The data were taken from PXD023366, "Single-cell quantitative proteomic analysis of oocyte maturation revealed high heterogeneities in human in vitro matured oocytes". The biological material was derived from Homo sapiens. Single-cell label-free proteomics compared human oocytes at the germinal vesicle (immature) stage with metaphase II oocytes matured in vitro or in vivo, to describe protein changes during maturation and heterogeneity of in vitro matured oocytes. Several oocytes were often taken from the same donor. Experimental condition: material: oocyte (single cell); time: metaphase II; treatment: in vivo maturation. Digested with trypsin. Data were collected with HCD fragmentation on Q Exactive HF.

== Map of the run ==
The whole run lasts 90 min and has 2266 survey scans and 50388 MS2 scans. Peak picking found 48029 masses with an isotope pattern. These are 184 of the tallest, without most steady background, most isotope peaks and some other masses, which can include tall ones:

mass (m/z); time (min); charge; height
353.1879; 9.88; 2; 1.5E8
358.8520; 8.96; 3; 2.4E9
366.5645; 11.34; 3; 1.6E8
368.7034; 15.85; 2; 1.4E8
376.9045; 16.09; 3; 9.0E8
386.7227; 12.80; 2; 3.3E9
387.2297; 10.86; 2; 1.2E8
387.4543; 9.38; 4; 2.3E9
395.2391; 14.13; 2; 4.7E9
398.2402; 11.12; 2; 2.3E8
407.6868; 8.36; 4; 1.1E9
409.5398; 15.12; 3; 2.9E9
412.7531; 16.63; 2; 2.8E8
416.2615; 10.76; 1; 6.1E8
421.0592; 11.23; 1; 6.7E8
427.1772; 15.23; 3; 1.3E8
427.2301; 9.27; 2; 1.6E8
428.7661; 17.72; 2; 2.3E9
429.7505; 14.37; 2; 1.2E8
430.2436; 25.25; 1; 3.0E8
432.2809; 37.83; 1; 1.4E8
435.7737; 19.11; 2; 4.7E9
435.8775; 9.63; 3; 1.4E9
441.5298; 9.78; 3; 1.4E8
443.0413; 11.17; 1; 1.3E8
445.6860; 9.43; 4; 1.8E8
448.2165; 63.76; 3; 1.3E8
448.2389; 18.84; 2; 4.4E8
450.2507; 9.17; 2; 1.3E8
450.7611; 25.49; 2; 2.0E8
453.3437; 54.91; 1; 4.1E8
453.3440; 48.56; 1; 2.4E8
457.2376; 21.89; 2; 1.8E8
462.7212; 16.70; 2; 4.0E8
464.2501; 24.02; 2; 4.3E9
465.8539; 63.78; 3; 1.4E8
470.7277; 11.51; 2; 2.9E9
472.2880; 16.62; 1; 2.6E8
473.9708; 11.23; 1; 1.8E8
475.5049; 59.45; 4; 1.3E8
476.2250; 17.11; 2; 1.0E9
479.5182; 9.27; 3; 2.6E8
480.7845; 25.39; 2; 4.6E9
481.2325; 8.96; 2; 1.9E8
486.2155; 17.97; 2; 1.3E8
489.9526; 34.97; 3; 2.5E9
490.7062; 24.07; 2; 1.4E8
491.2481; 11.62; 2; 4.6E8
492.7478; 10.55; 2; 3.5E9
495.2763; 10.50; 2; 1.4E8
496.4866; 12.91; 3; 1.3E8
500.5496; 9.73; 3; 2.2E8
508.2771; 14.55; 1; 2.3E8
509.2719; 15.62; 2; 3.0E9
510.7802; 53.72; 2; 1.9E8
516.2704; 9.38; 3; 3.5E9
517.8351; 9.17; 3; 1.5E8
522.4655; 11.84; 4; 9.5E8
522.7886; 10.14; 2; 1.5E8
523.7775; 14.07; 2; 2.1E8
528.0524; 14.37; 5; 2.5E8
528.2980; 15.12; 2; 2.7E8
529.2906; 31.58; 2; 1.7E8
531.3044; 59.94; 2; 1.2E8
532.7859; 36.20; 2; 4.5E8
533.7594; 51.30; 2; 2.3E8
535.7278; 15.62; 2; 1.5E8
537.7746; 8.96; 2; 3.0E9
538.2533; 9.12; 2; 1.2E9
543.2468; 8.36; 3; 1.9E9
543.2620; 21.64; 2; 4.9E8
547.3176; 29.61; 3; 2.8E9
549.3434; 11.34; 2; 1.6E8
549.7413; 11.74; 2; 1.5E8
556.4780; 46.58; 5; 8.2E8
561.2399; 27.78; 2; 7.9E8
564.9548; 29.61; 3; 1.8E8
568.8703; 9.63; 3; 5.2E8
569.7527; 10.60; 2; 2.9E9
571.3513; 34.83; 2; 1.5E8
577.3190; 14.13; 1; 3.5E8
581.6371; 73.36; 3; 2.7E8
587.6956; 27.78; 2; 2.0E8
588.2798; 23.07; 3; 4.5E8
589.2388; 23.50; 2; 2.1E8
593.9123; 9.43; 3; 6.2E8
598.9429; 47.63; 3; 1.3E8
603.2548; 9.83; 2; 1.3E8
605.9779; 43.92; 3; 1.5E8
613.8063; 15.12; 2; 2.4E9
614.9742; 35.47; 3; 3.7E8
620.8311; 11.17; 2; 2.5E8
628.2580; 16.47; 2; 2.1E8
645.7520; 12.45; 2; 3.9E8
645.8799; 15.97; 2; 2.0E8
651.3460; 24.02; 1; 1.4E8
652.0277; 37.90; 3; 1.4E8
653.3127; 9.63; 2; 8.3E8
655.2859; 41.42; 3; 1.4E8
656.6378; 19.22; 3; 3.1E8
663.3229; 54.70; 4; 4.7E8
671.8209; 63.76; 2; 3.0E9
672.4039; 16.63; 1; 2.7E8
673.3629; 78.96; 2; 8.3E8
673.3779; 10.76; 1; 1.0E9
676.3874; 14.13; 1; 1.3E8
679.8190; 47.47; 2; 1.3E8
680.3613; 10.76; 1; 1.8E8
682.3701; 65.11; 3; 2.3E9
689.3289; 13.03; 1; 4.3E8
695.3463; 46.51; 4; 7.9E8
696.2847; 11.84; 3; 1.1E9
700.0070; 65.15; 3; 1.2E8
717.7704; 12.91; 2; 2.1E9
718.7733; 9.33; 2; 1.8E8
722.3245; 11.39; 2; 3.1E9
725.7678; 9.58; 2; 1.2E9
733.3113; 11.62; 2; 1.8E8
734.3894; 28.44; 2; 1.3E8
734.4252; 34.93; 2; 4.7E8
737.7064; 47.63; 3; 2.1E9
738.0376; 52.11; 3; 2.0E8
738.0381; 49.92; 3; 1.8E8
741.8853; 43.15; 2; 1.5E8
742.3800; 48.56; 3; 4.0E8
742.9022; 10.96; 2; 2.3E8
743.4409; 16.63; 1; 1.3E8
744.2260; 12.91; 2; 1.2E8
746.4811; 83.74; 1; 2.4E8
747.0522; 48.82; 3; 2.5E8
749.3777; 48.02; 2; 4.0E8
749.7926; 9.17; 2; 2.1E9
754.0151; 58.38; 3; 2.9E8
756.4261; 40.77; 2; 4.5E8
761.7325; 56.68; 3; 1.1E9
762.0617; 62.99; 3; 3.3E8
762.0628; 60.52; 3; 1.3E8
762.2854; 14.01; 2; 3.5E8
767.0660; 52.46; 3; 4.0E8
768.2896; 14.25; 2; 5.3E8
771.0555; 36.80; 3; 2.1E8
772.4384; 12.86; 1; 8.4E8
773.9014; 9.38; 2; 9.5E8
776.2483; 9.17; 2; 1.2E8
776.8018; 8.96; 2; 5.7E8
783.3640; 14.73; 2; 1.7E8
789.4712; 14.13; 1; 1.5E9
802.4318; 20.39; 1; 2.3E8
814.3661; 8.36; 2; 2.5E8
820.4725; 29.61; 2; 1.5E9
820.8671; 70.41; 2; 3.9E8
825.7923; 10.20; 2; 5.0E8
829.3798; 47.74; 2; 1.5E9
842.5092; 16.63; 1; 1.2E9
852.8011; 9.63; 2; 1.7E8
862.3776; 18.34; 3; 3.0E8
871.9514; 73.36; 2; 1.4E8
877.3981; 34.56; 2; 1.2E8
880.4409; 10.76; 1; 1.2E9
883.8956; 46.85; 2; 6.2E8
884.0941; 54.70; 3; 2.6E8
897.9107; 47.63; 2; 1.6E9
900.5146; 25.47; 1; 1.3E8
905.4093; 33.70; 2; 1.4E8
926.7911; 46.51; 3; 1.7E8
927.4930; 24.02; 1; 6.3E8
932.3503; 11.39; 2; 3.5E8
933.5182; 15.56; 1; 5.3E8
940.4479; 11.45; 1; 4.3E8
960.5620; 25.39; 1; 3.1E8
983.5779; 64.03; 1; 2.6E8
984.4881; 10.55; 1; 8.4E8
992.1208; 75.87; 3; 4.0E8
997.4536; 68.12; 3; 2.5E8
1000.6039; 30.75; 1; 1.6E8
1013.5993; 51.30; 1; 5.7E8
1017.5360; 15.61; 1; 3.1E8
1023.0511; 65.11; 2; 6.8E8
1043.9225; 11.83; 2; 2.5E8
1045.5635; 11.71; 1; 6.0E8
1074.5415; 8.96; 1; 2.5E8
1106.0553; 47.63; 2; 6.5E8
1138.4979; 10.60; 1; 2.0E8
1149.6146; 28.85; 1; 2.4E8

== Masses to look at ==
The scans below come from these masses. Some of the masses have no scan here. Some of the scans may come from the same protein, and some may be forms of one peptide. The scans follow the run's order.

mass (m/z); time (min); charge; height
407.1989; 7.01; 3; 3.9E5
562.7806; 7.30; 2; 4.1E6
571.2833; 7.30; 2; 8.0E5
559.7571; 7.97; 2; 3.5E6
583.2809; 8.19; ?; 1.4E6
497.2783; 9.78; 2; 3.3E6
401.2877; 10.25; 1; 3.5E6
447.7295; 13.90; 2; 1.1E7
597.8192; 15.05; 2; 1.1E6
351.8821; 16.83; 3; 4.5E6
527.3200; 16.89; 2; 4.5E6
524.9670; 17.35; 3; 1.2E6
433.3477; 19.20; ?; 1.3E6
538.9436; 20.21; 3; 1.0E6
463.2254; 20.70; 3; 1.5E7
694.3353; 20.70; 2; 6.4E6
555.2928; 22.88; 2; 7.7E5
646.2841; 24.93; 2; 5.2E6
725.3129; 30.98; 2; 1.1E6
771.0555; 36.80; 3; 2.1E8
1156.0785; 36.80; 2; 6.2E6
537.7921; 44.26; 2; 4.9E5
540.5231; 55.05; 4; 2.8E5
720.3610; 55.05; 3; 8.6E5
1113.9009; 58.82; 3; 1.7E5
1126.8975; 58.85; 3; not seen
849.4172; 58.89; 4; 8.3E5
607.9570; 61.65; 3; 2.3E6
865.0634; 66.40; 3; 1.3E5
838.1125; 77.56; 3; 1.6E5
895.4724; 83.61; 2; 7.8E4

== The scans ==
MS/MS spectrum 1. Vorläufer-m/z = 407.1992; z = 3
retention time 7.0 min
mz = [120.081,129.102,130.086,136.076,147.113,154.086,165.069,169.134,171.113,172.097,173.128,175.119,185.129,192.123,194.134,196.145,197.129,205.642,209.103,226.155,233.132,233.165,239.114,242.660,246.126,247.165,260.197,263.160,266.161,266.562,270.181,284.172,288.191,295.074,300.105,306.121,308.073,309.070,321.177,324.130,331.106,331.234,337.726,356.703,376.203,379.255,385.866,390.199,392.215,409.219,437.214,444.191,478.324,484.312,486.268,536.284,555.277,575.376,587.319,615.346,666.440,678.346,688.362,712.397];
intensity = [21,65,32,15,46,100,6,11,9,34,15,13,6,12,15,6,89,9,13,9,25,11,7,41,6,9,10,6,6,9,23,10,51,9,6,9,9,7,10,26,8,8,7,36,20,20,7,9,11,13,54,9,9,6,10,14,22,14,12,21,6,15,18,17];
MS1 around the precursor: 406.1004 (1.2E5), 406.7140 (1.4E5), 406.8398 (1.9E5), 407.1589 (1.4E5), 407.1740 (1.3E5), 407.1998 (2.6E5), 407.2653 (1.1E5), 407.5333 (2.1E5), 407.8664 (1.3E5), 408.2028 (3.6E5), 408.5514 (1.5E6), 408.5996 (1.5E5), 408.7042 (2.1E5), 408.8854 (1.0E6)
Hits:
1) M(ox)C(cam)SIPPKNEK: high
Protein: Calcium-regulated heat-stable protein 1 (CARHSP1, Q9Y2V2)
Annotated peaks: 129.102 = y1-H2O, 130.086 = y1-NH3, 147.113 = y1, 308.073 = b2, 331.106 = b3-CH4SO, 356.703 = y6(2+), 385.866 = parent-CH4SO(3+), 390.199 = y3, 444.191 = b4-CH4SO, 615.346 = y5, 712.397 = y6

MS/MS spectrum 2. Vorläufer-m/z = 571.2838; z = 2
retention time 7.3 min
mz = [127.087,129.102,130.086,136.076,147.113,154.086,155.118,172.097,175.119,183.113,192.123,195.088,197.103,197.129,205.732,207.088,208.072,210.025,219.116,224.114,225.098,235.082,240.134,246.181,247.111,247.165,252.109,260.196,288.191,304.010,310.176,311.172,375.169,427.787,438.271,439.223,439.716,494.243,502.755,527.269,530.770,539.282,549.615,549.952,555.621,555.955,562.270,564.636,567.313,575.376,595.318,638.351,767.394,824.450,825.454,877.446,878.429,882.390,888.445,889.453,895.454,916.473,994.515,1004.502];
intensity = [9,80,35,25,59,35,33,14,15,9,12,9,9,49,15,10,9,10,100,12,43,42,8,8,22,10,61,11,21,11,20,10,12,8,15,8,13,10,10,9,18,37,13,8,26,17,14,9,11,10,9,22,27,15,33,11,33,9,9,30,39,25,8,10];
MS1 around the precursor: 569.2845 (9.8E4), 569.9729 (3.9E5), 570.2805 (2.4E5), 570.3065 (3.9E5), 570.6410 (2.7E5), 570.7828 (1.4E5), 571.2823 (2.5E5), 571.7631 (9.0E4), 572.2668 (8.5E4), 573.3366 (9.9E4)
Hits:
1) M(ox)VQEAEKYK: very high
Protein: Heat shock cognate 71 kDa protein (HSPA8, P11142) (or a close relative)
Annotated peaks: 129.102 = y1-H2O, 130.086 = y1-NH3, 136.076 = Imm-Y, 147.113 = y1, 183.113 = b2-CH4SO, 219.116 = a2, 247.111 = b2, 310.176 = y2, 311.172 = b3-CH4SO, 375.169 = b3, 438.271 = y3, 439.223 = y7-H2O(2+), 439.716 = y7-NH3(2+), 539.282 = parent-CH4SO(2+), 567.313 = y4, 638.351 = y5, 767.394 = y6, 877.446 = y7-H2O, 878.429 = y7-NH3, 895.454 = y7, 994.515 = y8

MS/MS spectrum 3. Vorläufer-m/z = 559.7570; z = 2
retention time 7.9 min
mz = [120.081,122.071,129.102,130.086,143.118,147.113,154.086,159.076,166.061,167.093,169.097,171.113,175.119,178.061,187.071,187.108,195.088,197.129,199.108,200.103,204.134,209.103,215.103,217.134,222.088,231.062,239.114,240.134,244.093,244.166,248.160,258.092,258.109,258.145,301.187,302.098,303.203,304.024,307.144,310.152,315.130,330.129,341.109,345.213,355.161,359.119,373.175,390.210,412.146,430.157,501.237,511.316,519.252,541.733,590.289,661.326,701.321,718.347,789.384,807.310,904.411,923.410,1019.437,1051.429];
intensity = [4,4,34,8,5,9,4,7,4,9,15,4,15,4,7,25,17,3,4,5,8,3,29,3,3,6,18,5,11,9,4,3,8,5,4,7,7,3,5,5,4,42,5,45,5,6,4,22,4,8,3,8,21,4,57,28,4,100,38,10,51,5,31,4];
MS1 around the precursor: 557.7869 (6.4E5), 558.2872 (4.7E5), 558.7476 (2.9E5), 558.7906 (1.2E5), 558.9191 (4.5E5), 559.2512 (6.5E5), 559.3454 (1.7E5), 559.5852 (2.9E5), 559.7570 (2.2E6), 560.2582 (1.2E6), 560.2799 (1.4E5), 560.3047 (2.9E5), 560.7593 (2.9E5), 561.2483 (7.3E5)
Hits:
1) VDDAGAAESQR: very high
Protein: Oocyte-expressed protein homolog (OOEP, A6NGQ2)
Annotated peaks: 159.076 = int(DA-CO), 175.119 = y1, 187.071 = int(DA), 187.108 = a2, 200.103 = int(AGA), 215.103 = b2, 231.062 = int(DD), 244.093 = int(DAG), 302.098 = int(DDA), 315.130 = int(DAGA), 330.129 = b3, 359.119 = int(DDAG), 390.210 = y3, 501.237 = y4-H2O, 519.252 = y4, 590.289 = y5, 661.326 = y6, 701.321 = y7-NH3, 718.347 = y7, 789.384 = y8, 904.411 = y9, 1019.437 = y10

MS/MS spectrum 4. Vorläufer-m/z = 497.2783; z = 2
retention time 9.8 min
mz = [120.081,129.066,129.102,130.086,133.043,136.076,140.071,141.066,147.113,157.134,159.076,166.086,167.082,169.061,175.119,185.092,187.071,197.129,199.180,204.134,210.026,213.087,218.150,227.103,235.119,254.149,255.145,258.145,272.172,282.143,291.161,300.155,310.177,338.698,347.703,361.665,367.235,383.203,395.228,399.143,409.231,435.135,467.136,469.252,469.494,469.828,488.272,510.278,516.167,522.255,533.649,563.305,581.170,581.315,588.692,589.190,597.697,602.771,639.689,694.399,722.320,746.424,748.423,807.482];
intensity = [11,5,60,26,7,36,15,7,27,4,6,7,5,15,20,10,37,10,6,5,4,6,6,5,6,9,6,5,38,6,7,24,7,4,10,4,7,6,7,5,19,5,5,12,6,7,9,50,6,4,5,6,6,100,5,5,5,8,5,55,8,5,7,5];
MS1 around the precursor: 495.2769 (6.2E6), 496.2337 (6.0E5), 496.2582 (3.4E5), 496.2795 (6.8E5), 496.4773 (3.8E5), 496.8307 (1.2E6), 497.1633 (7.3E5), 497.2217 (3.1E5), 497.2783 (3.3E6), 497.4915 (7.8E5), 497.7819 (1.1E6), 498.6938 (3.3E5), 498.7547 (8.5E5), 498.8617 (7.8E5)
Hits:
1) EGLLATHPR: very high
Protein: Microtubule-associated protein 1S (MAP1S, Q66K74)
Annotated peaks: 159.076 = a2, 169.061 = b2-H2O, 175.119 = y1, 187.071 = b2, 235.119 = int(HP), 255.145 = y2-NH3, 272.172 = y2, 282.143 = b3-H2O, 291.161 = y5(2+), 300.155 = b3, 338.698 = y6-H2O(2+), 347.703 = y6(2+), 395.228 = b4-H2O, 409.231 = y3, 488.272 = parent-H2O(2+), 510.278 = y4, 563.305 = y5-H2O, 581.315 = y5, 694.399 = y6, 807.482 = y7

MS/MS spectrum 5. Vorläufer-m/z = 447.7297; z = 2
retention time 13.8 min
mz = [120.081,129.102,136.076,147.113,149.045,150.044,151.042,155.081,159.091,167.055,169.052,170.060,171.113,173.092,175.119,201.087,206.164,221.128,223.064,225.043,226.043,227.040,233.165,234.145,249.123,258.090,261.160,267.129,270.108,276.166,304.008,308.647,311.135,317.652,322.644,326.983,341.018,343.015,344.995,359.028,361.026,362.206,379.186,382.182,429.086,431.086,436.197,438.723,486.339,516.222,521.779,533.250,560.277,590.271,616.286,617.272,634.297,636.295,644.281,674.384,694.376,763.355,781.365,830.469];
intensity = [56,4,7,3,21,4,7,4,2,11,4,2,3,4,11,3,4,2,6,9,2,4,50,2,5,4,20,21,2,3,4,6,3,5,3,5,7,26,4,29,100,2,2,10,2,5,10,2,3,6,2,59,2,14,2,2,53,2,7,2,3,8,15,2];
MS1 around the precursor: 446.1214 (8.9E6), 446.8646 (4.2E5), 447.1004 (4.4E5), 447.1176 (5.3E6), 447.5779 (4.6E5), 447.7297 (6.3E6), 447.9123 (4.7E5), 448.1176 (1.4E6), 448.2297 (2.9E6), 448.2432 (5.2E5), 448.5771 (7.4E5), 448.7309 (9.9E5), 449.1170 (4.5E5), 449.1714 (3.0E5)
Hits:
1) LFTPC(cam)TR: very high
Protein: Growth/differentiation factor 9 (GDF9, O60383)
Annotated peaks: 120.081 = Imm-F, 175.119 = y1, 221.128 = int(FT-CO), 233.165 = a2, 249.123 = int(FT), 258.090 = int(PC(cam)), 261.160 = b2, 267.129 = y4(2+), 276.166 = y2, 308.647 = y5-H2O(2+), 317.652 = y5(2+), 362.206 = b3, 382.182 = y6-H2O(2+), 436.197 = y3, 438.723 = parent-H2O(2+), 516.222 = y4-NH3, 533.250 = y4, 616.286 = y5-H2O, 617.272 = y5-NH3, 634.297 = y5, 763.355 = y6-H2O, 781.365 = y6

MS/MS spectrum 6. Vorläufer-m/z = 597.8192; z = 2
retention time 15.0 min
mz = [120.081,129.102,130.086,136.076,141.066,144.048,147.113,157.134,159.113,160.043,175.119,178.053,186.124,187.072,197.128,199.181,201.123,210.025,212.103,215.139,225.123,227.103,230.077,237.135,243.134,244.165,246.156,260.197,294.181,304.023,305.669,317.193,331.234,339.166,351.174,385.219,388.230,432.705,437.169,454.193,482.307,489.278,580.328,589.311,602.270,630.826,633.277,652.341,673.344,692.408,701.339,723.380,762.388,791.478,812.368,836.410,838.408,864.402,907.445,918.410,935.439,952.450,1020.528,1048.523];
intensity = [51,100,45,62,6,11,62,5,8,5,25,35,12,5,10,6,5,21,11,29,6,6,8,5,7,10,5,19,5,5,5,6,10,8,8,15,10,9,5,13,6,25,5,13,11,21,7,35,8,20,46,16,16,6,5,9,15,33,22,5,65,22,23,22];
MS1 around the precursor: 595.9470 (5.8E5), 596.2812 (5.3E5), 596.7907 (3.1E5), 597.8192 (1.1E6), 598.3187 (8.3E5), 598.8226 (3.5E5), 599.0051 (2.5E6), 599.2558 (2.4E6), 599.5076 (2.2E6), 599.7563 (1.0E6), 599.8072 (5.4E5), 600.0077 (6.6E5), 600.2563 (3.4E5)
Hits:
1) RLDGC(cam)VYAIK: very high
Protein: Wee1-like protein kinase 2 (WEE2, P0C1S8)
Annotated peaks: 129.102 = y1-H2O, 130.086 = y1-NH3, 136.076 = Imm-Y, 147.113 = y1, 260.197 = y2, 331.234 = y3, 351.174 = b6(2+), 385.219 = b3, 432.705 = b7(2+), 602.270 = b5, 673.344 = a6, 701.339 = b6, 836.410 = a7, 864.402 = b7, 907.445 = a8, 918.410 = b8-NH3, 935.439 = b8, 1020.528 = a9, 1048.523 = b9

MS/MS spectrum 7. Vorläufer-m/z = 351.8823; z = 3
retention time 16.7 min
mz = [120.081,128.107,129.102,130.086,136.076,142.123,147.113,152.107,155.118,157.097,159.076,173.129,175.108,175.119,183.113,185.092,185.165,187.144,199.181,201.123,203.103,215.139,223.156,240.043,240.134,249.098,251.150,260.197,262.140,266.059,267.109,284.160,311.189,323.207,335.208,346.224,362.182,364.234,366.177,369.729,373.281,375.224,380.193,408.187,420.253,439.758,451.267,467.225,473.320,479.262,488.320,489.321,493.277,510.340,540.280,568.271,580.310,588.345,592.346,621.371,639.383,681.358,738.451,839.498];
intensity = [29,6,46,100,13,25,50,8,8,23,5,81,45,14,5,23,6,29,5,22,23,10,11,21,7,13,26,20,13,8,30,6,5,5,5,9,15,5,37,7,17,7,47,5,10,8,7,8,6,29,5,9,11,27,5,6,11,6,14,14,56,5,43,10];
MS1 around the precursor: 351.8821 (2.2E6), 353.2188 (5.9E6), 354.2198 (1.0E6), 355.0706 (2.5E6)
Hits:
1) ITTVEHLLK: very high
Protein: Growth/differentiation factor 9 (GDF9, O60383)
Annotated peaks: 129.102 = y1-H2O, 130.086 = y1-NH3, 147.113 = y1, 187.144 = y3(2+), 215.139 = b2, 260.197 = y2, 311.189 = y5-H2O(2+), 362.182 = int(EHL-H2O), 364.234 = int(HLL), 366.177 = int(VEH), 369.729 = y6(2+), 373.281 = y3, 380.193 = int(EHL), 420.253 = y7(2+), 467.225 = int(TVEH), 479.262 = int(VEHL), 493.277 = int(EHLL), 510.340 = y4, 621.371 = y5-H2O, 639.383 = y5, 681.358 = b6, 738.451 = y6, 839.498 = y7

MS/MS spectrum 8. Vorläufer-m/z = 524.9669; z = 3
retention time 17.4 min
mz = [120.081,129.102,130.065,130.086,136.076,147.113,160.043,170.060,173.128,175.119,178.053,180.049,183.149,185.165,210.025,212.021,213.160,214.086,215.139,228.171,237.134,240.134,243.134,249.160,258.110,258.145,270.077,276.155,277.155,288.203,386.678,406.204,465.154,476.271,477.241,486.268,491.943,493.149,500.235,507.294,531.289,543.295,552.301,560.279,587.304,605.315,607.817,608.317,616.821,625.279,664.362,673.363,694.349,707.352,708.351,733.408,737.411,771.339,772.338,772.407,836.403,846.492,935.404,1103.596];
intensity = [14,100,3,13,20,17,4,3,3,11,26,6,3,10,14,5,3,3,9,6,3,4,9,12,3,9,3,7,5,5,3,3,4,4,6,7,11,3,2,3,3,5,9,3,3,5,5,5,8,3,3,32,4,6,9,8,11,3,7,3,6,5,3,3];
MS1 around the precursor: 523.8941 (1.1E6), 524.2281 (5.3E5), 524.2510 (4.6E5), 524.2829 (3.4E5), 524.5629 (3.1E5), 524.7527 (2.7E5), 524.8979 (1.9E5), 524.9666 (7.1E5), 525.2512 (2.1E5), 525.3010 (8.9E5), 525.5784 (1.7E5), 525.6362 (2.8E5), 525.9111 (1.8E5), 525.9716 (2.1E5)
Hits:
1) VKLEEQLKETVEK: very high
Protein: GrpE protein homolog 1, mitochondrial (GRPEL1, Q9HAV7)
Annotated peaks: 129.102 = y1-H2O, 130.086 = y1-NH3, 147.113 = y1, 228.171 = b2, 258.145 = y2-H2O, 276.155 = y2, 476.271 = y4, 491.943 = y12(3+), 500.235 = int(LEEQ), 543.295 = y9-H2O(2+), 552.301 = y9(2+), 587.304 = y5-H2O, 605.315 = y5, 607.817 = y10-H2O(2+), 608.317 = y10-H2O(2+) isotope, 616.821 = y10(2+), 664.362 = y11-H2O(2+), 673.363 = y11(2+), 733.408 = y6, 737.411 = y12(2+), 846.492 = y7, 1103.596 = y9

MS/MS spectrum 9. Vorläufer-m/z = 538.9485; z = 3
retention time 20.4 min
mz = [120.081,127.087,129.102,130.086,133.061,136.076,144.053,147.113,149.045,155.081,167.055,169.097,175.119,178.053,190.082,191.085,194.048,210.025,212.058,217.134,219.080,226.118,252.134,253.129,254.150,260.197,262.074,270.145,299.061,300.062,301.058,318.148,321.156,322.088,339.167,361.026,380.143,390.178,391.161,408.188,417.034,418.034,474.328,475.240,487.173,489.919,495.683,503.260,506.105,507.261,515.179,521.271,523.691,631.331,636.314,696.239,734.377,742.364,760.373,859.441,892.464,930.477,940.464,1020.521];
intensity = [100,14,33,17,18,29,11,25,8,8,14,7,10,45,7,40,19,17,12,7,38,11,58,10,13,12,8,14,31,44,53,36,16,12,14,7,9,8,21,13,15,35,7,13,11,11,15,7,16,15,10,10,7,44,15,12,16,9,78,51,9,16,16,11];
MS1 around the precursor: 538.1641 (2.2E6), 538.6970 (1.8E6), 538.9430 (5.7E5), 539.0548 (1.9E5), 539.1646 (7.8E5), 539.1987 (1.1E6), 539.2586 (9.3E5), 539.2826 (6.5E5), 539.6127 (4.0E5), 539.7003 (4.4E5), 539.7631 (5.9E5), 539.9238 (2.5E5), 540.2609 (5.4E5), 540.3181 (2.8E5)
Hits:
1) FPVNHGASSEDTLLK: moderate
Protein: Ubiquitin carboxyl-terminal hydrolase isozyme L1 (UCHL1, P09936), if the peptide is right
Annotated peaks: 120.081 = Imm-F, 129.102 = y1-H2O, 130.086 = y1-NH3, 147.113 = y1, 217.134 = a2, 260.197 = y2, 318.148 = b6-NH3(2+), 474.328 = y4, 489.919 = y14(3+), 636.314 = y12(2+), 734.377 = y14(2+), 892.464 = y8, 1020.521 = y10

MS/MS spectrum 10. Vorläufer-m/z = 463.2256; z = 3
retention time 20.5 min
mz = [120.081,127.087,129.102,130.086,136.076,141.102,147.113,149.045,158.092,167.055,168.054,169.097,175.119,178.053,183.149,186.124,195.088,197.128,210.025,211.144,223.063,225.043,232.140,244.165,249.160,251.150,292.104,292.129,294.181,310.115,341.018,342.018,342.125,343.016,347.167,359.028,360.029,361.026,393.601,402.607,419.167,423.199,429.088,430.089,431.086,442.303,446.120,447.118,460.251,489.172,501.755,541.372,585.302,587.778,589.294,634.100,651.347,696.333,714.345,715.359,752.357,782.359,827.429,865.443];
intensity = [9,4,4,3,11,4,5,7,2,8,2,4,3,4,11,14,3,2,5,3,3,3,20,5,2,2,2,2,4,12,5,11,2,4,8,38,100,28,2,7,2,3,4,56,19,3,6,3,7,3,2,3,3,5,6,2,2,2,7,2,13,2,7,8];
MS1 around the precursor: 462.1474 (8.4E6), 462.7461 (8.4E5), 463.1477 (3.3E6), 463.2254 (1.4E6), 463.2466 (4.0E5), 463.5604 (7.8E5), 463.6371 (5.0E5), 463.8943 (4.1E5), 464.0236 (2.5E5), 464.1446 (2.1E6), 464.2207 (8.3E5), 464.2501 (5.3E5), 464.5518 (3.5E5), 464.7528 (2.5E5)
Hits:
1) NVDGHLYELDGR: very high
Protein: Ubiquitin carboxyl-terminal hydrolase isozyme L1 (UCHL1, P09936)
Annotated peaks: 136.076 = Imm-Y, 158.092 = y1-NH3, 175.119 = y1, 186.124 = a2, 232.140 = y2, 347.167 = y3, 460.251 = y4, 501.755 = y8(2+), 587.778 = y10(2+), 589.294 = y5, 752.357 = y6, 865.443 = y7

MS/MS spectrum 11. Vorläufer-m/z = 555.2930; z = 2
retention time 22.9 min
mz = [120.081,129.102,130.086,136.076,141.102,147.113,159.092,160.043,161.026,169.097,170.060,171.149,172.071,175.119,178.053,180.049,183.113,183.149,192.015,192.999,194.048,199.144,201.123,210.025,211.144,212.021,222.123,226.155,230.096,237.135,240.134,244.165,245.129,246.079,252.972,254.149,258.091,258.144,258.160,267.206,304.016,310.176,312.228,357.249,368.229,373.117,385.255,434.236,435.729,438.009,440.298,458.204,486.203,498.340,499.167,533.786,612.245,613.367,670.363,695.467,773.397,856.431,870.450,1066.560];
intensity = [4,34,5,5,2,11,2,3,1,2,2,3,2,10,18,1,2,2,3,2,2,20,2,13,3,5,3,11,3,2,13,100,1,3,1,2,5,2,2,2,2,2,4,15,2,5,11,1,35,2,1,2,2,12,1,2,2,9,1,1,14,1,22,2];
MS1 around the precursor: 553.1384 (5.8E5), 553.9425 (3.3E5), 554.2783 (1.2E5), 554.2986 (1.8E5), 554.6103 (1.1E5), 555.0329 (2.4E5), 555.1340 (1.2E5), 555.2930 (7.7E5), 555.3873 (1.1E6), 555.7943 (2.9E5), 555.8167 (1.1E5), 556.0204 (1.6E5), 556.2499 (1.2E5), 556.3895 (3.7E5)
Hits:
1) (pyro)-QKPC(cam)DLPLR: very high
Protein: Insulin-like growth factor 2 mRNA-binding protein 3 (IGF2BP3, O00425)
Annotated peaks: 175.119 = y1, 222.123 = b2-H2O, 240.134 = b2, 368.229 = y3-NH3, 373.117 = int(PC(cam)D), 385.255 = y3, 435.729 = y7(2+), 486.203 = int(PC(cam)DL), 498.340 = y4, 612.245 = b5, 613.367 = y5, 773.397 = y6, 870.450 = y7

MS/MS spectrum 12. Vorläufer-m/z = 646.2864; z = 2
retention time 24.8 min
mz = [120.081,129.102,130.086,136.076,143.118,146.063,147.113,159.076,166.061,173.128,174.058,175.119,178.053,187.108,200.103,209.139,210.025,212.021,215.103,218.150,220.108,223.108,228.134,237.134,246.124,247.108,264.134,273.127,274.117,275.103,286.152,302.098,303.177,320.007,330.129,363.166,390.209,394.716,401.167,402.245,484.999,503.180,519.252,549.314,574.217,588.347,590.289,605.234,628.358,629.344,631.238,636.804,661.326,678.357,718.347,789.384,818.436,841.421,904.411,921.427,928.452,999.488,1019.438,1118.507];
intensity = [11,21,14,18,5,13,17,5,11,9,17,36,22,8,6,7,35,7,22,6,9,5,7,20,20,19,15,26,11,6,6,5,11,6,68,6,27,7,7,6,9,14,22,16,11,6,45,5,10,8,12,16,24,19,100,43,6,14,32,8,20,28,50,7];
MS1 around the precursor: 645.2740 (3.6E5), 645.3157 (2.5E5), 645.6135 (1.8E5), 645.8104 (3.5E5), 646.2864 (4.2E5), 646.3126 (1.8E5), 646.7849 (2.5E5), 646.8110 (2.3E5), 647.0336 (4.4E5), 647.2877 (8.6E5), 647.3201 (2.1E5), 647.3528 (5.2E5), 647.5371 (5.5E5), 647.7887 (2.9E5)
Against scan 3, the neutral mass is about 173.06 Da heavier. The peaks in common include that scan's y3, y4, y5, y6, y7, y8, y9 and y10. Shifted by that mass: scan 3's b3 to 503.180 (b4 here).
Hits:
1) (ac)-MVDDAGAAESQR: very high
Protein: Oocyte-expressed protein homolog (OOEP, A6NGQ2)
Annotated peaks: 146.063 = a1, 174.058 = b1, 175.119 = y1, 187.108 = int(VD-CO), 200.103 = int(AGA), 215.103 = int(VD), 273.127 = b2, 286.152 = y2-NH3, 302.098 = int(DDA), 303.177 = y2, 330.129 = int(VDD), 390.209 = y3, 401.167 = int(VDDA), 503.180 = b4, 519.252 = y4, 574.217 = b5, 590.289 = y5, 631.238 = b6, 661.326 = y6, 718.347 = y7, 789.384 = y8, 904.411 = y9, 1019.438 = y10, 1118.507 = y11

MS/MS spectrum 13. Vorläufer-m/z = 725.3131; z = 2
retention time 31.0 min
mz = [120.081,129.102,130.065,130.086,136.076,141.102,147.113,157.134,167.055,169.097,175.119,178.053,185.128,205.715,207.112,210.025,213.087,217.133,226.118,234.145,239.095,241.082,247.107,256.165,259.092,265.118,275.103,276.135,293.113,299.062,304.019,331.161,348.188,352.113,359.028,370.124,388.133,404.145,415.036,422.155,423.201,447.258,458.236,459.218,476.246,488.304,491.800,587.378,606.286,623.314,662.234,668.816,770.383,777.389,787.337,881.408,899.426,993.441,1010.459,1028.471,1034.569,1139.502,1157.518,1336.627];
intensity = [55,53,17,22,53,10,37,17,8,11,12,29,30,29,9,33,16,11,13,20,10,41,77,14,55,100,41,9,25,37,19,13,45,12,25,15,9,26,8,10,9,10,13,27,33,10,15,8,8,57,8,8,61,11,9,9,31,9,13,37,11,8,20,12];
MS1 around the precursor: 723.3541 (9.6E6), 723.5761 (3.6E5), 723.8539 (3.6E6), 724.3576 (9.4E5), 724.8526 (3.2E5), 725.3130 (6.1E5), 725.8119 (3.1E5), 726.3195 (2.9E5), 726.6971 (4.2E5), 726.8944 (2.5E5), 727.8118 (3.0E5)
Hits:
1) EYEEEFFQNSK: very high
Protein: Dynamin-like GTPase OPA1, mitochondrial (OPA1, O60313)
Annotated peaks: 120.081 = Imm-F, 129.102 = y1-H2O, 130.086 = y1-NH3, 136.076 = Imm-Y, 147.113 = y1, 234.145 = y2, 241.082 = int(EE-H2O), 259.092 = int(EE), 265.118 = a2, 275.103 = b2-H2O, 276.135 = int(FQ), 293.113 = b2, 331.161 = y3-NH3, 348.188 = y3, 370.124 = int(EEE-H2O), 388.133 = int(EEE), 404.145 = b3-H2O, 422.155 = b3, 423.201 = int(FFQ), 458.236 = y4-H2O, 459.218 = y4-NH3, 476.246 = y4, 606.286 = y5-NH3, 623.314 = y5, 662.234 = b5-H2O, 770.383 = y6, 881.408 = y7-H2O, 899.426 = y7, 1010.459 = y8-H2O, 1028.471 = y8, 1139.502 = y9-H2O, 1157.518 = y9

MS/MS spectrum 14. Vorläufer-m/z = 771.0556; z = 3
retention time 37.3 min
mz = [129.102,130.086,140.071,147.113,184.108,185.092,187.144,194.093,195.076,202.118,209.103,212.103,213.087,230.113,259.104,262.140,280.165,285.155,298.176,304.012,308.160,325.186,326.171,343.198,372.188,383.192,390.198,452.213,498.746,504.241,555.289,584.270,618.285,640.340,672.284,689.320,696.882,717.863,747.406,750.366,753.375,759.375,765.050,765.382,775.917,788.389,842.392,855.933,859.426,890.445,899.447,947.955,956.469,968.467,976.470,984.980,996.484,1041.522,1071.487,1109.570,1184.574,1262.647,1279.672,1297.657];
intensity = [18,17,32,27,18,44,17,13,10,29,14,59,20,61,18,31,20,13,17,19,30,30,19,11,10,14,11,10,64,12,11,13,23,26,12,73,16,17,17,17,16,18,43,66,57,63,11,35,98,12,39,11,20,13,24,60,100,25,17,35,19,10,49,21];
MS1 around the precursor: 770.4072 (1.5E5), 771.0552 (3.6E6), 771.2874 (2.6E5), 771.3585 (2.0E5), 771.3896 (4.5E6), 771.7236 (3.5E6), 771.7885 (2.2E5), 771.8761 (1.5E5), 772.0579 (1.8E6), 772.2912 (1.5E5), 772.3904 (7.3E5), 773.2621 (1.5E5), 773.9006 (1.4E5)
Hits:
1) QTIGNSC(cam)GTIGLIHAVANNQDK: very high
Protein: Ubiquitin carboxyl-terminal hydrolase isozyme L1 (UCHL1, P09936)
Annotated peaks: 129.102 = y1-H2O, 130.086 = y1-NH3, 147.113 = y1, 202.118 = a2, 209.103 = int(HA), 212.103 = b2-H2O, 213.087 = b2-NH3, 230.113 = b2, 259.104 = int(GNS), 262.140 = y2, 285.155 = int(IGN), 325.186 = b3-H2O, 326.171 = b3-NH3, 343.198 = b3, 372.188 = y3-H2O, 383.192 = b4-NH3, 390.198 = y3, 498.746 = y9(2+), 504.241 = y4, 555.289 = y10(2+), 584.270 = b6-NH3, 618.285 = y5, 640.340 = y12(2+), 689.320 = y6, 696.882 = y13(2+), 717.863 = b14-H2O(2+), 747.406 = y14(2+), 753.375 = b15-H2O(2+), 765.050 = parent-H2O(3+), 765.382 = parent-NH3(3+), 775.917 = y15(2+), 788.389 = y7, 842.392 = y8-NH3, 855.933 = y16(2+), 859.426 = y8, 890.445 = y17-H2O(2+), 899.447 = y17(2+), 947.955 = y18-NH3(2+), 956.469 = y18(2+), 976.470 = y19-NH3(2+), 984.980 = y19(2+), 996.484 = y9, 1041.522 = y20(2+), 1071.487 = b11-H2O, 1109.570 = y10, 1184.574 = b12-H2O, 1262.647 = y12-NH3, 1279.672 = y12, 1297.657 = b13-H2O

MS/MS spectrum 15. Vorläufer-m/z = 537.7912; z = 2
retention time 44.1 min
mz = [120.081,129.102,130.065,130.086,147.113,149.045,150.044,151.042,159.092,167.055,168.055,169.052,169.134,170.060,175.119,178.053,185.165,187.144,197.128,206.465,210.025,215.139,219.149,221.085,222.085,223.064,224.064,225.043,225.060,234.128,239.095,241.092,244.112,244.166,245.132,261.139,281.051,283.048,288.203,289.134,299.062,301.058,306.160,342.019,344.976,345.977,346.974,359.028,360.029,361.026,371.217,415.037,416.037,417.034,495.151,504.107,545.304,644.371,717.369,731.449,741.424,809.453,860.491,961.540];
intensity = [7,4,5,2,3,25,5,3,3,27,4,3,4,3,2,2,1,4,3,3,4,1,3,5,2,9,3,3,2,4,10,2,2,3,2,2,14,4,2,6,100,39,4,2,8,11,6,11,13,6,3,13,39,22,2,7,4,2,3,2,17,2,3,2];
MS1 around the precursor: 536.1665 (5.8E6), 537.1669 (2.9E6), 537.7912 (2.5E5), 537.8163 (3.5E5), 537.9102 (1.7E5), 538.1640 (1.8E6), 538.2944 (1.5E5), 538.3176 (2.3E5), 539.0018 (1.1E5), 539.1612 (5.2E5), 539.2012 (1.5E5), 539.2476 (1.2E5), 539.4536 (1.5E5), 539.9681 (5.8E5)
Hits:
1) WFPVQELR: moderate
Protein: Oocyte-expressed protein homolog (OOEP, A6NGQ2), if the peptide is right
Annotated peaks: 120.081 = Imm-F, 159.092 = Imm-W, 175.119 = y1, 288.203 = y2, 306.160 = a2, 371.217 = y6(2+), 545.304 = y4, 644.371 = y5, 741.424 = y6

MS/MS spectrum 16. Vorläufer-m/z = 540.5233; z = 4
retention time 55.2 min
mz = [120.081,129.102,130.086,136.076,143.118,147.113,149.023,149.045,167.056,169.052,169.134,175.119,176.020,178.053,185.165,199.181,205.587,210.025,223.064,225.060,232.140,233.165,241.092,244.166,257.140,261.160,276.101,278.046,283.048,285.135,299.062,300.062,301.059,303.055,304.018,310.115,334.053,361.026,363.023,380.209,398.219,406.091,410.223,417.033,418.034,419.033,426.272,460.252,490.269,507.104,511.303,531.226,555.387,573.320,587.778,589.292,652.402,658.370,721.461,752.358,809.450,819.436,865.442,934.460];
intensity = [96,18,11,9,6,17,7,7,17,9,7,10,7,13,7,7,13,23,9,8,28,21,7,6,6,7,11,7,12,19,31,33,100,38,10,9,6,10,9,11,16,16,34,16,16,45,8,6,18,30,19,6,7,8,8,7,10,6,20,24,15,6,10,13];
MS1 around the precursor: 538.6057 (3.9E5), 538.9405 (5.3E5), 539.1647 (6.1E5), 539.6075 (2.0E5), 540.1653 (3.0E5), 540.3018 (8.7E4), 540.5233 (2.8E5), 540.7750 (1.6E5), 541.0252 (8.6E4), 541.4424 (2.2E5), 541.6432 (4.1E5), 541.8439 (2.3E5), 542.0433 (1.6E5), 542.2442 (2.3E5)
Compared with scan 10, this peptide measures about 771.41 Da heavier. Recurring here: scan 10's y1, y2, y4, y5, y6, y7 and y10(2+).
Hits:
1) HFILFNNVDGHLYELDGR: very high
Protein: Ubiquitin carboxyl-terminal hydrolase isozyme L1 (UCHL1, P09936)
Annotated peaks: 120.081 = Imm-F, 136.076 = Imm-Y, 175.119 = y1, 232.140 = y2, 257.140 = a2, 285.135 = b2, 310.115 = int(DGH), 380.209 = b3-H2O, 398.219 = b3, 460.252 = y4, 511.303 = b4, 587.778 = y10(2+), 589.292 = y5, 658.370 = b5, 752.358 = y6, 865.442 = y7

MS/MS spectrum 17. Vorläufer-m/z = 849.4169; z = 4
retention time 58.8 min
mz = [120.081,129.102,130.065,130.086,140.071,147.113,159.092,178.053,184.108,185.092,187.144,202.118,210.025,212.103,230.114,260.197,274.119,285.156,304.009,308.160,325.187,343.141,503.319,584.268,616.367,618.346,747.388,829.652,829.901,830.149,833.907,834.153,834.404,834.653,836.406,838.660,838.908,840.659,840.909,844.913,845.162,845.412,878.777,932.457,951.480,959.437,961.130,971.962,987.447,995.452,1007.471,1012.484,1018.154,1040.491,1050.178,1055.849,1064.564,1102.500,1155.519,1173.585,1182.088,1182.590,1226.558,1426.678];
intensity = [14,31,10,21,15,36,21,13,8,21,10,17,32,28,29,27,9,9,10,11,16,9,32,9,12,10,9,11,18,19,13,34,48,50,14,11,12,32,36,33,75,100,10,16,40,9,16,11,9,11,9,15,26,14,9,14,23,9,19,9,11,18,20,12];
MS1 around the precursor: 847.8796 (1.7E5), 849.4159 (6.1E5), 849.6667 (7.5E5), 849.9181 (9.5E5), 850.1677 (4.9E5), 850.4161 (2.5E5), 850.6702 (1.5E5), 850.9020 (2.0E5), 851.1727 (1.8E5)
Hits:
1) QTIGNSC(cam)GTIGLIHAVANNQDKLGFEDGSVLK with a calcium ion in place of two protons (+37.947 Da); the site is not settled: low
Protein: Ubiquitin carboxyl-terminal hydrolase isozyme L1 (UCHL1, P09936), if the peptide is right
Annotated peaks: 120.081 = Imm-F, 129.102 = y1-H2O, 130.086 = y1-NH3, 147.113 = y1, 202.118 = a2, 212.103 = b2-H2O, 230.114 = b2, 260.197 = y2, 285.156 = int(IGN), 325.187 = b3-H2O, 503.319 = y5, 584.268 = b6-NH3, 618.346 = y6, 747.388 = y7, 834.404 = b24(3+), 844.913 = parent-H2O(4+), 845.162 = parent-NH3(4+), 845.412 = parent-NH3(4+) isotope, 878.777 = y25(3+), 951.480 = y9, 961.130 = y27(3+), 971.962 = y18(2+), 1018.154 = y29(3+), 1040.491 = y19(2+), 1055.849 = y30(3+), 1064.564 = y10, 1173.585 = y22-NH3(2+), 1182.088 = y22(2+), 1182.590 = y22(2+) isotope

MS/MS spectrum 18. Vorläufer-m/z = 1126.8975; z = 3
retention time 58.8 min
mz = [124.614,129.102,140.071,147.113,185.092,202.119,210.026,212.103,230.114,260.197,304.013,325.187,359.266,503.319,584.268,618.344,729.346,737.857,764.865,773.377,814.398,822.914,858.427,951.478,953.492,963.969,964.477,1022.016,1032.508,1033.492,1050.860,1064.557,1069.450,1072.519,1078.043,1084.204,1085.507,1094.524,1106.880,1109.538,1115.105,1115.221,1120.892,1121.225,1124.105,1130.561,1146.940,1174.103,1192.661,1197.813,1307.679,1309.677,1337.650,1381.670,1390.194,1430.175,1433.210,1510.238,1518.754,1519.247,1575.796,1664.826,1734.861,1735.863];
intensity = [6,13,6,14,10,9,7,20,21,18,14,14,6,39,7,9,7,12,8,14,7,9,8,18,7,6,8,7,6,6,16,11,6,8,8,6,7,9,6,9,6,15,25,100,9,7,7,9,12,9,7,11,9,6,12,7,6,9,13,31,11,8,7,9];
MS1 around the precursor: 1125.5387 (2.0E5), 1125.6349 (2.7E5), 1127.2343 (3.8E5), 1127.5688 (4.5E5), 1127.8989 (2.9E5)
Hits: no reliable match

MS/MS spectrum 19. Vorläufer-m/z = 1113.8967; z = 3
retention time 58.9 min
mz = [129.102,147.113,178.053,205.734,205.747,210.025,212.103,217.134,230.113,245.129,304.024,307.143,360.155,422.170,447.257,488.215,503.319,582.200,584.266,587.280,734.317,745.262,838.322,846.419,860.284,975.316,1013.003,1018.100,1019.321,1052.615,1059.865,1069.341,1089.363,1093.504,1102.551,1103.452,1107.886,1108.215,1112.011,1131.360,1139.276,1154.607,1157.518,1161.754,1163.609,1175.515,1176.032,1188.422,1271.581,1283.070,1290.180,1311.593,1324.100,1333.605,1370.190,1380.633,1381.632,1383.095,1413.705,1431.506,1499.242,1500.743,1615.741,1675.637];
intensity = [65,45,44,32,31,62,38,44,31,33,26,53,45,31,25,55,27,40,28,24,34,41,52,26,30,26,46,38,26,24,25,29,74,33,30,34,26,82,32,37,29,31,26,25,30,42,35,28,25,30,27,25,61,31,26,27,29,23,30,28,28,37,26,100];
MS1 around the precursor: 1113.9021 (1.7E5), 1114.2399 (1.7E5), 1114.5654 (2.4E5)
Hits:
1) QTIGNSC(cam)GTIGLIHAVANN(-nh3)QDKLGFEDGSVLK: very low
2) QTIGNSC(cam)GTIGLIHAVAN(-nh3)NQDKLGFEDGSVLK: very low
3) QTIGNSC(cam)GTIGLIHAVANNQ(-nh3)DKLGFEDGSVLK: very low
The site of the modification is ambiguous.
Protein: Ubiquitin carboxyl-terminal hydrolase isozyme L1 (UCHL1, P09936), if the peptide is right
Annotated peaks (top candidate): 129.102 = y1-H2O, 147.113 = y1, 212.103 = b2-H2O, 230.113 = b2, 503.319 = y5, 584.266 = b6-NH3, 1013.003 = y19(2+), 1107.886 = parent-H2O(3+), 1108.215 = parent-NH3(3+), 1154.607 = y22(2+), 1290.180 = y25(2+), 1370.190 = y26(2+), 1413.705 = y27(2+), 1499.242 = y29(2+)

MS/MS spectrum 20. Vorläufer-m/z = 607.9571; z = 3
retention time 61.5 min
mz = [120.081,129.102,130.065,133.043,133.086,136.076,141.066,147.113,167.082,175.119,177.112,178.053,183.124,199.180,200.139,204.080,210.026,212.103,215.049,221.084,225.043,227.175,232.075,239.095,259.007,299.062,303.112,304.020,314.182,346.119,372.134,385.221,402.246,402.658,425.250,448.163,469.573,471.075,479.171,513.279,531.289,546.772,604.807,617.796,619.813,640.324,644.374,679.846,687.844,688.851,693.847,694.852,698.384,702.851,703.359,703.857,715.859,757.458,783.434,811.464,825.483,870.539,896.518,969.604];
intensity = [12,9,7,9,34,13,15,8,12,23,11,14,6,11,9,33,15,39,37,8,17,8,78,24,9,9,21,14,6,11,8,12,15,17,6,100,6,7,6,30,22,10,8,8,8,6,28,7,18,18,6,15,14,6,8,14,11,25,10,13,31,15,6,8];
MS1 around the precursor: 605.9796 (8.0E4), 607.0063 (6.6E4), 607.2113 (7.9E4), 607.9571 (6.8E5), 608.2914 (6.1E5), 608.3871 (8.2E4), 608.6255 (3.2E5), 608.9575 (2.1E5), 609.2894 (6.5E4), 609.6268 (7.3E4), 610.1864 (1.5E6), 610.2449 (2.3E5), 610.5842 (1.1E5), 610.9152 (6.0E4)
Hits: none found

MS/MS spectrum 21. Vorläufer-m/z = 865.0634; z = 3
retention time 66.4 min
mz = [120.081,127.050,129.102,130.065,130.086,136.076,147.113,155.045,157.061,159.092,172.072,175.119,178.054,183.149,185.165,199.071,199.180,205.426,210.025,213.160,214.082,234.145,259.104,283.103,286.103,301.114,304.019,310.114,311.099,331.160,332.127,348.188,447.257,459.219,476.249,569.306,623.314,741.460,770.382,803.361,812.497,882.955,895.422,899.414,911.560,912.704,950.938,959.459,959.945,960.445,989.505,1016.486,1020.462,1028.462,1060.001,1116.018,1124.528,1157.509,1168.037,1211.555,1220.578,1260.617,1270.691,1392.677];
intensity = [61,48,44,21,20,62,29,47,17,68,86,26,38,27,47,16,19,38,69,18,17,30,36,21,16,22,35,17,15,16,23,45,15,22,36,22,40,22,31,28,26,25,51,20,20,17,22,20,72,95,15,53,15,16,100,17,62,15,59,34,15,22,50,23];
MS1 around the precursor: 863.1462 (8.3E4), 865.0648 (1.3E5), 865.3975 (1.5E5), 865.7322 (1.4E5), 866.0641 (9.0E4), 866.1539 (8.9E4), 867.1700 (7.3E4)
Compared with scan 13, this peptide measures about 1143.56 Da heavier. Recurring here: that scan's y1, y2, y3, y4, y5, y6, y8 and y9.
Hits:
1) GNSSESIEAIREYEEEFFQNSK: very high
Protein: Dynamin-like GTPase OPA1, mitochondrial (OPA1, O60313)
Annotated peaks: 120.081 = Imm-F, 129.102 = y1-H2O, 130.086 = y1-NH3, 136.076 = Imm-Y, 147.113 = y1, 155.045 = b2-NH3, 172.072 = b2, 234.145 = y2, 259.104 = b3, 331.160 = y3-NH3, 348.188 = y3, 459.219 = y4-NH3, 476.249 = y4, 623.314 = y5, 770.382 = y6, 803.361 = y12(2+), 895.422 = y14(2+), 950.938 = y15-H2O(2+), 959.945 = y15(2+), 960.445 = y15(2+) isotope, 1016.486 = y16(2+), 1028.462 = y8, 1060.001 = y17(2+), 1116.018 = y18-NH3(2+), 1124.528 = y18(2+), 1157.509 = y9, 1168.037 = y19(2+), 1211.555 = y20(2+)

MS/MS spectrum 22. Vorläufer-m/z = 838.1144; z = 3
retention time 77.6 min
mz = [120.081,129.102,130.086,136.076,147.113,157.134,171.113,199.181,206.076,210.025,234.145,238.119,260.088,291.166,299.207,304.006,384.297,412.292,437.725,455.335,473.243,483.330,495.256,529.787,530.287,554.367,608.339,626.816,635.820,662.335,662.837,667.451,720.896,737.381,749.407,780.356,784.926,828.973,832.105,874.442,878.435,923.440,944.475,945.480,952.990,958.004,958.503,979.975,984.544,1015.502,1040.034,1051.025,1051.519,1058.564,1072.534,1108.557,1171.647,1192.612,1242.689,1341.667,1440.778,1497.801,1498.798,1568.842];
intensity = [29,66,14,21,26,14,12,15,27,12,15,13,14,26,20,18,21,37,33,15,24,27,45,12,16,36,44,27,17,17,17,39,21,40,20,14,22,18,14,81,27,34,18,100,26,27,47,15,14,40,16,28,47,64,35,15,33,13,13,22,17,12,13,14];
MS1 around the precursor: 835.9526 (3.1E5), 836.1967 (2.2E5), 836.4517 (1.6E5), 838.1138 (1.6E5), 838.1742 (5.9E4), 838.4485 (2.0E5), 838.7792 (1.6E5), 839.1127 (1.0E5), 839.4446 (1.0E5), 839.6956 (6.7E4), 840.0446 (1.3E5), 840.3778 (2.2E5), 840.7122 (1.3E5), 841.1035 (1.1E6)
Hits:
1) Q(-nh3)EYLEVQRQLAIQRLQEQEK: very low
2) QEYLEVQ(-nh3)RQLAIQRLQEQEK: very low
3) QEYLEVQRQ(-nh3)LAIQRLQEQEK: very low
The site of the modification is ambiguous.
Protein: Hepatocyte growth factor-regulated tyrosine kinase substrate (HGS, O14964), if the peptide is right
Annotated peaks (top candidate): 129.102 = y1-H2O, 130.086 = y1-NH3, 136.076 = Imm-Y, 147.113 = y1, 529.787 = y8(2+), 530.287 = y8(2+) isotope, 626.816 = b10-H2O(2+), 635.820 = b10(2+), 662.335 = b11-H2O(2+), 662.837 = b11-NH3(2+), 832.105 = parent-H2O(3+), 1058.564 = y8, 1171.647 = y9, 1192.612 = y19-NH3(2+), 1242.689 = y10, 1341.667 = b11

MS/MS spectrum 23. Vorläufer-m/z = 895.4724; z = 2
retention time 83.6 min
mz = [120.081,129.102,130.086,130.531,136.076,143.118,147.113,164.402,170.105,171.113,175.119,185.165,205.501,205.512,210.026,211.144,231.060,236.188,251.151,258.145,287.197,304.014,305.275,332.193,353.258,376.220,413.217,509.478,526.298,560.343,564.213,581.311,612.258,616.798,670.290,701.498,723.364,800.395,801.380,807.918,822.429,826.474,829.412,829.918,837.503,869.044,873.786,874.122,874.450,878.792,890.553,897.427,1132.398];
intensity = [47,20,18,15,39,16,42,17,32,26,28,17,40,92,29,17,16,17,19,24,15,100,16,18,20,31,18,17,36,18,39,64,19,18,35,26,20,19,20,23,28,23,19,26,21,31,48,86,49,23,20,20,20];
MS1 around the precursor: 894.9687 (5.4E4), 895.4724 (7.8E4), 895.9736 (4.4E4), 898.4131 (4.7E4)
Hits: not identified

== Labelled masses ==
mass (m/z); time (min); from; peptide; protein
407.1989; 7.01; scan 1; M(ox)C(cam)SIPPKNEK; CARHSP1
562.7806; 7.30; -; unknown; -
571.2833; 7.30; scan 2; M(ox)VQEAEKYK; HSPA8 (or a close relative)
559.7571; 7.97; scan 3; VDDAGAAESQR; OOEP
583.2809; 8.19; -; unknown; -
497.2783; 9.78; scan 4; EGLLATHPR; MAP1S
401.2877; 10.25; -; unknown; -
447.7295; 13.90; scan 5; LFTPC(cam)TR; GDF9
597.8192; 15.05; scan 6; RLDGC(cam)VYAIK; WEE2
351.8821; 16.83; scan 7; ITTVEHLLK; GDF9
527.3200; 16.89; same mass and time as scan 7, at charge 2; ITTVEHLLK; GDF9
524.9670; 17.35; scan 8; VKLEEQLKETVEK; GRPEL1
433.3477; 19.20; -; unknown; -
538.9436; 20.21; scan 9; FPVNHGASSEDTLLK (uncertain); UCHL1, if the peptide is right
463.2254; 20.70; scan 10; NVDGHLYELDGR; UCHL1
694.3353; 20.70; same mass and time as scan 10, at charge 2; NVDGHLYELDGR; UCHL1
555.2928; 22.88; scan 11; (pyro)-QKPC(cam)DLPLR; IGF2BP3
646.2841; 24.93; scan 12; (ac)-MVDDAGAAESQR; OOEP
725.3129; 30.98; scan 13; EYEEEFFQNSK; OPA1
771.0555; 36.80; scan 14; QTIGNSC(cam)GTIGLIHAVANNQDK; UCHL1
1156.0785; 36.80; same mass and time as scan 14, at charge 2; QTIGNSC(cam)GTIGLIHAVANNQDK; UCHL1
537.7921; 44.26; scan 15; WFPVQELR (uncertain); OOEP, if the peptide is right
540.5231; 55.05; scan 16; HFILFNNVDGHLYELDGR; UCHL1
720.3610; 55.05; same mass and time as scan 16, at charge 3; HFILFNNVDGHLYELDGR; UCHL1
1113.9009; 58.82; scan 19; QTIGNSC(cam)GTIGLIHAVANN(-nh3)QDKLGFEDGSVLK (only a guess); UCHL1, if the peptide is right
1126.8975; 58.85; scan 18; unknown; -
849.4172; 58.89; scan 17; QTIGNSC(cam)GTIGLIHAVANNQDKLGFEDGSVLK with a calcium ion in place of two protons (+37.947 Da); the site is not settled (only a guess); UCHL1, if the peptide is right
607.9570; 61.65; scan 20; unknown; -
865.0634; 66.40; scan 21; GNSSESIEAIREYEEEFFQNSK; OPA1
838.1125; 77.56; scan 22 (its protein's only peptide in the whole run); Q(-nh3)EYLEVQRQLAIQRLQEQEK (only a guess); HGS, if the peptide is right (rests on one peptide)
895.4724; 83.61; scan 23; unknown; -

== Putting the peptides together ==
- Scans 3 and 12: 2 peptides of Oocyte-expressed protein homolog (OOEP, A6NGQ2). These scans cover residues 1-12 of its 149 residues. Scan 15 may belong here too.
- Scans 5 and 7: 2 peptides of Growth/differentiation factor 9 (GDF9, O60383). These scans cover residues 116-122 and 147-155 of its 454 residues.
- Scans 10, 14 and 16: 3 peptides of Ubiquitin carboxyl-terminal hydrolase isozyme L1 (UCHL1, P09936). These scans cover residues 84-105 and 161-178 of its 223 residues. Scans 9, 17 and 19 may belong here too.
- Scans 13 and 21: 2 peptides of Dynamin-like GTPase OPA1, mitochondrial (OPA1, O60313). These scans cover residues 506-527 of its 960 residues.